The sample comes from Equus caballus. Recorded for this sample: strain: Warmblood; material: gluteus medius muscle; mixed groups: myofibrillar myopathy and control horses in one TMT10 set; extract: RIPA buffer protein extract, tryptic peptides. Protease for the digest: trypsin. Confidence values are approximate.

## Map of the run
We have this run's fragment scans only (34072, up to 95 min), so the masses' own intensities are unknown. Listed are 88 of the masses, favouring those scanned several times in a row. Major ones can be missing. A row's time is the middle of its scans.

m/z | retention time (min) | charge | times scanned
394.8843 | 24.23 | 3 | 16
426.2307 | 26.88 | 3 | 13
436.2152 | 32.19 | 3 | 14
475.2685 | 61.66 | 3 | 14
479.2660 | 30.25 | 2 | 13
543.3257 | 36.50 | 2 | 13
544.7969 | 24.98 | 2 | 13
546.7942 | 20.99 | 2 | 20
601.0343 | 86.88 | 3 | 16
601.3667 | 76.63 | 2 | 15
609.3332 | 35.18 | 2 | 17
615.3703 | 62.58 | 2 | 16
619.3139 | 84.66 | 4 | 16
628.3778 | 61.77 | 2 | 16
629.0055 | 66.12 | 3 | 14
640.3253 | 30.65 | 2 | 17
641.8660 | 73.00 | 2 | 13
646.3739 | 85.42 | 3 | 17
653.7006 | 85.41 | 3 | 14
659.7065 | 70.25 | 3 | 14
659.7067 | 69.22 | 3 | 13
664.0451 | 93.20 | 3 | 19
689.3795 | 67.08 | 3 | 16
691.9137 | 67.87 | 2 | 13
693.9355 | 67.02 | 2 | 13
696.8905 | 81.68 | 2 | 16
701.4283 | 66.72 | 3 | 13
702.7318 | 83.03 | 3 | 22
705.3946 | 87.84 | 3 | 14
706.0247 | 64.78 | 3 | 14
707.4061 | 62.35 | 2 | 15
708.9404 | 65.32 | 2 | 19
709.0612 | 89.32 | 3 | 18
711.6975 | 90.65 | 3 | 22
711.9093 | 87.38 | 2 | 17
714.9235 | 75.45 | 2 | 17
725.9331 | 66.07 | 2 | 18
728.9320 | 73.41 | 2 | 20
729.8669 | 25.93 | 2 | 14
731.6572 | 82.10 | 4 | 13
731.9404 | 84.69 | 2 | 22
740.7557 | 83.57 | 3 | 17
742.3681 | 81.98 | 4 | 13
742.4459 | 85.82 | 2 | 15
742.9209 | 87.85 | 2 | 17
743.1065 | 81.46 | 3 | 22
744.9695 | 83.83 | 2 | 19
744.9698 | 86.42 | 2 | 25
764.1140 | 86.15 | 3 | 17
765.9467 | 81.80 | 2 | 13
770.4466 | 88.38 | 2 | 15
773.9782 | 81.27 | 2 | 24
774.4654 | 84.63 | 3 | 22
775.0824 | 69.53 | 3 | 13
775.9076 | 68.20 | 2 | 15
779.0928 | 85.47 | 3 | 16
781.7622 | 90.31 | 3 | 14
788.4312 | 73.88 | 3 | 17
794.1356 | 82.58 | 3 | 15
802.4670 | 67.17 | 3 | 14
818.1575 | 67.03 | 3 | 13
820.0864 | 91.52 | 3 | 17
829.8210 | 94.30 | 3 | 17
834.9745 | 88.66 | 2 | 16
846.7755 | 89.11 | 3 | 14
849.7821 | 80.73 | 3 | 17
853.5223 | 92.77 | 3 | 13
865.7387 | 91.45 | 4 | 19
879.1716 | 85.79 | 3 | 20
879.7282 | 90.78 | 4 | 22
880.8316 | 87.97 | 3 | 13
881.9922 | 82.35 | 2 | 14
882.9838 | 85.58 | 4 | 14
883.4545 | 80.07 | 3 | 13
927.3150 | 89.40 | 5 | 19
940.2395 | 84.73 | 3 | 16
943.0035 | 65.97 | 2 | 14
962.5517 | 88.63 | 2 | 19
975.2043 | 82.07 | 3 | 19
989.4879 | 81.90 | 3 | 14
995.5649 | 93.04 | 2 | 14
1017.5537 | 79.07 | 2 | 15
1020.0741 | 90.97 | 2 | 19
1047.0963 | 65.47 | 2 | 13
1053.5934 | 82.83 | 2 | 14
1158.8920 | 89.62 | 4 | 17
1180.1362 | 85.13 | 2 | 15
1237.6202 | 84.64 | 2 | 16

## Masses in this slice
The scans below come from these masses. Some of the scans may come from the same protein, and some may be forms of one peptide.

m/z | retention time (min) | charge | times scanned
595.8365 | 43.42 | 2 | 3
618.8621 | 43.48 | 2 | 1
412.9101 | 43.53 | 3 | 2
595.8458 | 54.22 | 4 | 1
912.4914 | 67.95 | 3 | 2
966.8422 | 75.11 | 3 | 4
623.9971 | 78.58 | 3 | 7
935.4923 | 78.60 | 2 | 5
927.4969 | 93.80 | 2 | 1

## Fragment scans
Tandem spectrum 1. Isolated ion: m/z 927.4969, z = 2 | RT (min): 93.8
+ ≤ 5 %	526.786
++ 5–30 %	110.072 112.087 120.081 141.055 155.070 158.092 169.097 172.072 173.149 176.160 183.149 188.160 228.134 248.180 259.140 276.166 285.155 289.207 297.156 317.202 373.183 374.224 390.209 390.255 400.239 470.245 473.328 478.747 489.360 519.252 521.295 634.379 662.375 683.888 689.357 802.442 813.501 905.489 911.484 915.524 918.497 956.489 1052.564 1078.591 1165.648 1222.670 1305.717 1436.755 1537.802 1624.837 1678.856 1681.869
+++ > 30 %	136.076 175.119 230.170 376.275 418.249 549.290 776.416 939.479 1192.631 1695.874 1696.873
Ions assigned:
y1 +R	175.119
y2 +T	276.166
y3 +N	390.209
y4 +E	519.252
y6 +GL	689.357
y7 +L	802.442
y8 +L	915.524
y9 +Y	1078.591
y10 +N	1192.631
y11 +I	1305.717
y12 +M	1436.755
y13 +T	1537.802
b1 +[TMT6plex]-S	317.202
b2 +T	418.249
b3 +M	549.290
b4 +I	662.375
b5 +N	776.416
b6 +Y	939.479
b7 +L	1052.564
b8 +L	1165.648
b9 +G	1222.670
y1-17	158.092
y2-17	259.140
y3-17	373.183
b2-18	400.239
a1	289.207
a2	390.255
a3	521.295
a4	634.379
a6	911.484
precursor-18^2+	918.497
internal-IN	228.134
R-17 immonium	112.087
Y immonium	136.076
cleaved tag	230.170
Interpretation: [TMT6plex]-STMINYLLGLENTR [confident]

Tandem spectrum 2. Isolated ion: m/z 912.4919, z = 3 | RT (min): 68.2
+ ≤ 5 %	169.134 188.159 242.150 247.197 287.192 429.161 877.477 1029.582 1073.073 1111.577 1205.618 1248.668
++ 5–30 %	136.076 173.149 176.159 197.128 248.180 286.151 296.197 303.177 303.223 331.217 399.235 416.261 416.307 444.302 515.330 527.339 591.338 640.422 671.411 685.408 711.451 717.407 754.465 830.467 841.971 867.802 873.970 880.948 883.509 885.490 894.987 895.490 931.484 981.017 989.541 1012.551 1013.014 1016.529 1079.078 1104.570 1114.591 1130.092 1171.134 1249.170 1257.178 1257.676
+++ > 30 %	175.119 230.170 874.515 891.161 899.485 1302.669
Ions assigned:
y1 +R	175.119
y2 +Q	303.177
y3 +L	416.261
y4 +V	515.330
y6 +PV	711.451
y7 +Y	874.515
y8 +D	989.541
y9 +D	1104.570
y10 +T	1205.618
y11 +P	1302.669
y12^2+ +K[TMT6plex]	830.467
y13^2+ +E	894.987
y15^2+ +NE	1016.529
y16^2+ +L	1073.073
b1 +[TMT6plex]-T	331.217
b2 +L	444.302
b3 +M[Oxidation]	591.338
b8^2+	717.407
b11^2+ +PTD	873.970
b12^2+ +D	931.484
b13^2+ +Y	1013.014
y2-17	286.151
y3-17	399.235
b3-64	527.339
b4-64	640.422
b5-64	754.465
b6-64	883.509
b7-64	1012.551
a1	303.223
a2	416.307
precursor-64^3+	891.161
internal-PV-28	169.134
internal-PV	197.128
internal-LQ	242.150
internal-PVV	296.197
internal-PTDD	429.161
internal-EK[TMT6plex]PT	685.408
Y immonium	136.076
cleaved tag	230.170
y13^2+ isotope	895.490
Interpretation: [TMT6plex]-TLM[Oxidation]LNEEK[TMT6plex]PTDDYPVVLQR [confident]

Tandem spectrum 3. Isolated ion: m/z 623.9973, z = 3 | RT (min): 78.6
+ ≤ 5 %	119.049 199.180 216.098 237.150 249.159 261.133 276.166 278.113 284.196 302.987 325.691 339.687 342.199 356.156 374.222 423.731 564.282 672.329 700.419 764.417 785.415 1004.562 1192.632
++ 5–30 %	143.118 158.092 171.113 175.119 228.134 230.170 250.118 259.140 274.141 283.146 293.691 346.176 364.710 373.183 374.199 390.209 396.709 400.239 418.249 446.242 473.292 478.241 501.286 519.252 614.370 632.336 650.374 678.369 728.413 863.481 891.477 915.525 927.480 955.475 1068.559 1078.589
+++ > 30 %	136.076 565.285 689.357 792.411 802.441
Against scan 1, the neutral mass is about 15.99 Da heavier. Recurring here: that scan's y2, y3, y4, y6, y7, y8, y9 and y10. Moved by the same mass: that scan's b3 to 565.285, b4 to 678.369, b5 to 792.411, b6 to 955.475, b7 to 1068.559.
Ions assigned:
y1 +R	175.119
y2 +T	276.166
y3 +N	390.209
y4 +E	519.252
y5 +L	632.336
y6 +G	689.357
y7 +L	802.441
y8 +L	915.525
y9 +Y	1078.589
y10 +N	1192.632
b2 +[TMT6plex]-ST	418.249
b3 +M[Oxidation]	565.285
b4 +I	678.369
b5 +N	792.411
b6 +Y	955.475
b7 +L	1068.559
y1-17	158.092
y2-17	259.140
y3-17	373.183
y6-17	672.329
y7-17	785.415
b2-18	400.239
b3-64	501.286
b4-64	614.370
b5-64	728.413
b6-64	891.477
b7-64	1004.562
a4	650.374
a5	764.417
a6	927.480
internal-LG-28	143.118
internal-LG	171.113
internal-NT	216.098
internal-IN	228.134
internal-NY-28	250.118
internal-NY	278.113
internal-LLG	284.196
Y immonium	136.076
cleaved tag	230.170
Interpretation: [TMT6plex]-STM[Oxidation]INYLLGLENTR [confident]

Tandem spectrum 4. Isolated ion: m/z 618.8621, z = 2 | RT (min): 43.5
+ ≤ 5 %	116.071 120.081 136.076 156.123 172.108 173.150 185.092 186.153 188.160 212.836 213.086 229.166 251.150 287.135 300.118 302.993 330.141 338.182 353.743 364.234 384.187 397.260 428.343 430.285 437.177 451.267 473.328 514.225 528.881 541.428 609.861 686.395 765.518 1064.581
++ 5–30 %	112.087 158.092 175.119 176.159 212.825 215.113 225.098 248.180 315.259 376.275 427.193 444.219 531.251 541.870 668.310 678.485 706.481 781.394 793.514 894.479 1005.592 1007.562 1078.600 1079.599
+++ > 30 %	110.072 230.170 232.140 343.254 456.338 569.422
Ions assigned:
y1 +R	175.119
y2 +G	232.140
y4 +PD	444.219
y5 +S	531.251
y6 +H	668.310
y7 +L	781.394
y8 +L	894.479
b1 +[TMT6plex]-L	343.254
b2 +L	456.338
b3 +L	569.422
b4 +H	706.481
b4^2+	353.743
b5 +S	793.514
b5^2+	397.260
b7 +PD	1005.592
y1-17	158.092
y2-17	215.113
y3-17	330.141
y4-17	427.193
y5-17	514.225
a1	315.259
a2	428.343
a3	541.428
a4	678.485
a5	765.518
precursor-18^2+	609.861
internal-SP	185.092
internal-PD	213.086
internal-HS	225.098
internal-LH	251.150
internal-SPD	300.118
internal-LHS	338.182
internal-LLH	364.234
internal-HSPD	437.177
internal-LLHS	451.267
H immonium	110.072
R-17 immonium	112.087
cleaved tag	230.170
Interpretation: [TMT6plex]-LLLHSPDGR [confident]

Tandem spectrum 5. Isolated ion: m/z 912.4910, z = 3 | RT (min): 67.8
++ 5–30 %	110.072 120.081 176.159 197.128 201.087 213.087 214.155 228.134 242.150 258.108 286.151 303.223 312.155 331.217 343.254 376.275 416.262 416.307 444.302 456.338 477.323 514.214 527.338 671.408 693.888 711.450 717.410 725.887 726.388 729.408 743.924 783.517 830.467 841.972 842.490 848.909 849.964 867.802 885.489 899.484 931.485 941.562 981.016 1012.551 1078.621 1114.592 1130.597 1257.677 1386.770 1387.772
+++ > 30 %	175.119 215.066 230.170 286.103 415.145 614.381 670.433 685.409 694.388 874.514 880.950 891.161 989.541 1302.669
The same precursor as scan 2 and at about the same time. The peaks in common include that scan's b12^2+, y1, y3, y6, y7, y8, y11 and y12^2+.
Ions assigned:
y1 +R	175.119
y3 +LQ	416.262
y6 +PVV	711.450
y7 +Y	874.514
y8 +D	989.541
y11 +PTD	1302.669
y12^2+ +K[TMT6plex]	830.467
b1 +[TMT6plex]-T	331.217
b2 +L	444.302
b8^2+	717.410
b12^2+	931.485
y2-17	286.151
b3-64	527.338
b7-64	1012.551
a1	303.223
a2	416.307
precursor-64^3+	891.161
internal-EK[TMT6plex]PT	685.409
cleaved tag	230.170
Interpretation: [TMT6plex]-TLM[Oxidation]LNEEK[TMT6plex]PTDDYPVVLQR [confident]

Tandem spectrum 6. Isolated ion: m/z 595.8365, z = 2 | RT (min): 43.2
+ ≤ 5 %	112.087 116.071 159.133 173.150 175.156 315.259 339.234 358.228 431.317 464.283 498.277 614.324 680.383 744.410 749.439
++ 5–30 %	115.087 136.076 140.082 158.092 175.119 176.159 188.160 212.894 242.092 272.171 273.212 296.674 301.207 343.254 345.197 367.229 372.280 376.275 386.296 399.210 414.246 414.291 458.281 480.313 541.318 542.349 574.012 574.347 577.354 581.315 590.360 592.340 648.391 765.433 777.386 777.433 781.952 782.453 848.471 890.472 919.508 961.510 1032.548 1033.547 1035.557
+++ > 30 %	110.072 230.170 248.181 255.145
Ions assigned:
y1 +R	175.119
y2 +P	272.171
y4 +AA	414.246
y6 +AE	614.324
y7 +Y	777.386
y8 +L	890.472
b1 +[TMT6plex]-A	301.207
b2 +L	414.291
b3 +Y	577.354
b4 +A	648.391
b5 +E	777.433
b6 +A	848.471
b7 +A	919.508
y1-17	158.092
y2-17	255.145
a1	273.212
a2	386.296
a5	749.439
R-17 immonium	112.087
Y immonium	136.076
cleaved tag	230.170
Interpretation: [TMT6plex]-ALYAEAAPR [confident]

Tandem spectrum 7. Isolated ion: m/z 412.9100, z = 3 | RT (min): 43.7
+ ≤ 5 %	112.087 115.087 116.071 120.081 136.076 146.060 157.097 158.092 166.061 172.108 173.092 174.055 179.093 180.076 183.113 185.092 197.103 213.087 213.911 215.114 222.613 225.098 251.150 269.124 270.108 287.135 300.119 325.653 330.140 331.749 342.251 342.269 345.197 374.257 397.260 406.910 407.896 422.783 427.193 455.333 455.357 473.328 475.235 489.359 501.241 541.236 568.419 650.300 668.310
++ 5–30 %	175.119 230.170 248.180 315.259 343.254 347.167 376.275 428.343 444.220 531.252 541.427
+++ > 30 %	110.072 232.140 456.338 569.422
Same neutral mass as scan 4, in a different charge state and at about the same time. Recurring here: that scan's b2, b3, b5^2+, y1, y2, y4, y5 and y6.
Ions assigned:
y1 +R	175.119
y2 +G	232.140
y3 +D	347.167
y4 +P	444.220
y4^2+	222.613
y5 +S	531.252
y6 +H	668.310
b1 +[TMT6plex]-L	343.254
b2 +L	456.338
b3 +L	569.422
b5^2+ +HS	397.260
y1-17	158.092
y2-17	215.114
y3-17	330.140
y4-17	427.193
y6-18	650.300
y6-18^2+	325.653
a1	315.259
a2	428.343
a3	541.427
precursor-18^3+	406.910
internal-SP-28	157.097
internal-SP	185.092
internal-HS-28	197.103
internal-PD	213.087
internal-HS	225.098
internal-LH	251.150
internal-PDG	270.108
internal-SPD	300.119
H immonium	110.072
R-17 immonium	112.087
cleaved tag	230.170
Interpretation: [TMT6plex]-LLLHSPDGR [confident]

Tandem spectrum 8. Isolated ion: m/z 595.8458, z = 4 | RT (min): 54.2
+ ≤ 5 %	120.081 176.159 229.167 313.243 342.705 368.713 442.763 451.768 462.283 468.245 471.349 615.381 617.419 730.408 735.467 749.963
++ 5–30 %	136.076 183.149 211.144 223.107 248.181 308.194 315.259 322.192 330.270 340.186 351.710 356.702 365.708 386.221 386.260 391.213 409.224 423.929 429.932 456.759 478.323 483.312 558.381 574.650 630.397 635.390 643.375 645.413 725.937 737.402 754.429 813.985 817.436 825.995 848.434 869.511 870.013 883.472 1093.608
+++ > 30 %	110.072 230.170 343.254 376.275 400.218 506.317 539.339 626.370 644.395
Ions assigned:
y1 +K[TMT6plex]	376.275
y2 +Y	539.339
y3 +S	626.370
y4 +Q	754.429
y5 +E	883.472
y7 +PL	1093.608
y8^2+ +K[TMT6plex]	725.937
y10^2+ +SI	825.995
y11^2+ +S	869.511
b1 +[TMT6plex]-I	343.254
b2 +Y	506.317
b3 +H	643.375
b3^2+	322.192
b4 +S	730.408
b4^2+	365.708
b5 +S	817.436
b5^2+	409.224
b7^2+ +IK[TMT6plex]	644.395
b7^3+	429.932
b8^3+ +P	462.283
b10^2+ +LE	813.985
y4-17	737.402
y4-18^2+	368.713
b4-18^2+	356.702
b5-18^2+	400.218
b6-18^2+	456.759
b7-18^2+	635.390
a1	315.259
a2	478.323
a3	615.381
internal-PL-28	183.149
internal-PL	211.144
internal-PLE	340.186
internal-PLEQ	468.245
internal-IK[TMT6plex]	471.349
internal-SIK[TMT6plex]	558.381
internal-SSIK[TMT6plex]	645.413
H immonium	110.072
Y immonium	136.076
cleaved tag	230.170
y11^2+ isotope	870.013
Interpretation: [TMT6plex]-IYHSSIK[TMT6plex]PLEQSYK[TMT6plex] [confident]

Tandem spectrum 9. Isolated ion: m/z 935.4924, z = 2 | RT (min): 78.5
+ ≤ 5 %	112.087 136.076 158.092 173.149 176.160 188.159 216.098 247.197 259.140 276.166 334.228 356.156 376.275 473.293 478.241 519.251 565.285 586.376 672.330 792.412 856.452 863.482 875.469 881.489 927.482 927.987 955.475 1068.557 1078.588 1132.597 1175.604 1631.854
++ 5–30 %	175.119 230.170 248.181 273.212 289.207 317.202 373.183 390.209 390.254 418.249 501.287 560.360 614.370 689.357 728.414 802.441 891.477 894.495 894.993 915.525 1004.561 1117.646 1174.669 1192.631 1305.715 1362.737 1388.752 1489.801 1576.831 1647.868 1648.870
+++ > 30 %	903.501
The same neutral mass as scan 3, at another charge and at about the same time. Shared peaks include that scan's y2, y3, y4, y6, y7, y8, y9 and y10.
Ions assigned:
y1 +R	175.119
y2 +T	276.166
y3 +N	390.209
y4 +E	519.251
y6 +GL	689.357
y7 +L	802.441
y8 +L	915.525
y9 +Y	1078.588
y10 +N	1192.631
y11 +I	1305.715
b1 +[TMT6plex]-S	317.202
b2 +T	418.249
b3 +M[Oxidation]	565.285
b5 +IN	792.412
b6 +Y	955.475
b7 +L	1068.557
y1-17	158.092
y2-17	259.140
y3-17	373.183
y6-17	672.330
y10-17	1175.604
y12-64	1388.752
y13-64	1489.801
b3-64	501.287
b4-64	614.370
b5-64	728.414
b6-64	891.477
b7-64	1004.561
b8-64	1117.646
b9-64	1174.669
b12-18	1576.831
a1	289.207
a2	390.254
a6	927.482
precursor-64^2+	903.501
R-17 immonium	112.087
Y immonium	136.076
cleaved tag	230.170
Interpretation: [TMT6plex]-STM[Oxidation]INYLLGLENTR [confident]

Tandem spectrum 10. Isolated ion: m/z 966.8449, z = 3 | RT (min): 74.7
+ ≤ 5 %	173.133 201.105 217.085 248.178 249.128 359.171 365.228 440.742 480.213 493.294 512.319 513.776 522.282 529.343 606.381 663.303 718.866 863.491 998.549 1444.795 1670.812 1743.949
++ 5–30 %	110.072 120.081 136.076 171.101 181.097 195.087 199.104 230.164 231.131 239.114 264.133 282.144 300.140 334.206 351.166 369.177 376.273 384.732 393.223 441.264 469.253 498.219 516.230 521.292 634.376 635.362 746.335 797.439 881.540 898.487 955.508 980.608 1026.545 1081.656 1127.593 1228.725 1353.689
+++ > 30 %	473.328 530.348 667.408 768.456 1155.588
Ions assigned:
y1 +K[TMT6plex]	376.273
y2 +P	473.328
y3 +G	530.348
y4 +H	667.408
y4^2+	334.206
y5 +T	768.456
y5^2+	384.732
y6 +L	881.540
y7 +V	980.608
y8 +T	1081.656
y9 +F	1228.725
y11 +SE	1444.795
y14 +PTT	1743.949
b2 +[TMT6plex]-YQ	521.292
b3 +L	634.376
b4 +Y	797.439
b5 +T	898.487
b6 +G	955.508
b7 +A	1026.545
b8 +E	1155.588
b10 +PT	1353.689
b13 +TSE	1670.812
a2	493.294
a3	606.381
a7	998.549
a8	1127.593
internal-HG	195.087
internal-TH	239.114
internal-PTTSE	516.230
H immonium	110.072
F immonium	120.081
Y immonium	136.076
Interpretation: [TMT6plex]-YQLYTGAEPTTSEFTVLTHGPK[TMT6plex] [confident]

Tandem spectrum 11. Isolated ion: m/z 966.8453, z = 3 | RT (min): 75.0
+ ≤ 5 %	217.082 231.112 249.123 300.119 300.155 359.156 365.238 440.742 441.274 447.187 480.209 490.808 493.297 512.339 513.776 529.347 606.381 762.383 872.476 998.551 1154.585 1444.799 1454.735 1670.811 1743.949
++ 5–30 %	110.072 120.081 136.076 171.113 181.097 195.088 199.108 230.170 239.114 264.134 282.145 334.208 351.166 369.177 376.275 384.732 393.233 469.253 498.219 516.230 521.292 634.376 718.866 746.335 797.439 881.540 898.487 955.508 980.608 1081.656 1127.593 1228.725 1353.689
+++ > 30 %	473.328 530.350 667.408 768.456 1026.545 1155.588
The same precursor as scan 10 and at about the same time. Shared peaks include that scan's y5, y5^2+, y6, y7, y8, y9, y11 and y14.
Ions assigned:
y1 +K[TMT6plex]	376.275
y2 +P	473.328
y3 +G	530.350
y4 +H	667.408
y4^2+	334.208
y5 +T	768.456
y5^2+	384.732
y6 +L	881.540
y6^2+	441.274
y7 +V	980.608
y7^2+	490.808
y8 +T	1081.656
y9 +F	1228.725
y11 +SE	1444.799
y14 +PTT	1743.949
y14^2+	872.476
b1 +[TMT6plex]-Y	393.233
b2 +Q	521.292
b3 +L	634.376
b4 +Y	797.439
b5 +T	898.487
b6 +G	955.508
b7 +A	1026.545
b8 +E	1155.588
b10 +PT	1353.689
b11 +T	1454.735
b13 +SE	1670.811
y3-18	512.339
a1	365.238
a2	493.297
a3	606.381
a7	998.551
a8	1127.593
internal-PT-28	171.113
internal-PT-18	181.097
internal-HG	195.088
internal-PT	199.108
internal-SE	217.082
internal-FT-18	231.112
internal-TH	239.114
internal-FT	249.123
internal-PTT-18	282.145
internal-PTT	300.155
internal-TGAE	359.156
internal-PTTSE	516.230
H immonium	110.072
F immonium	120.081
Y immonium	136.076
cleaved tag	230.170
Interpretation: [TMT6plex]-YQLYTGAEPTTSEFTVLTHGPK[TMT6plex] [confident]

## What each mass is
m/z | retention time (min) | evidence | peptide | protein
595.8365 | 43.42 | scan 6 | [TMT6plex]-ALYAEAAPR | SRL
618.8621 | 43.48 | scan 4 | [TMT6plex]-LLLHSPDGR | SRL
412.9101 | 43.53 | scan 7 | [TMT6plex]-LLLHSPDGR | SRL
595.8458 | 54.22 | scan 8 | [TMT6plex]-IYHSSIK[TMT6plex]PLEQSYK[TMT6plex] | SRL
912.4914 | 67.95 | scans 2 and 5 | [TMT6plex]-TLM[Oxidation]LNEEK[TMT6plex]PTDDYPVVLQR | SRL
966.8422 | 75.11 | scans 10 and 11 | [TMT6plex]-YQLYTGAEPTTSEFTVLTHGPK[TMT6plex] | SRL
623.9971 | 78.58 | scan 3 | [TMT6plex]-STM[Oxidation]INYLLGLENTR | SRL
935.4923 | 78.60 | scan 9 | [TMT6plex]-STM[Oxidation]INYLLGLENTR | SRL
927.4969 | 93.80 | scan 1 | [TMT6plex]-STMINYLLGLENTR | SRL

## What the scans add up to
- Scans 1, 2, 3, 4, 5, 6, 7, 8, 9, 10 and 11: 6 peptides of Sarcalumenin (SRL, F6WRB4). These scans cover residues 55-63, 67-75, 400-418, 422-435 and 466-501 of its 832 residues.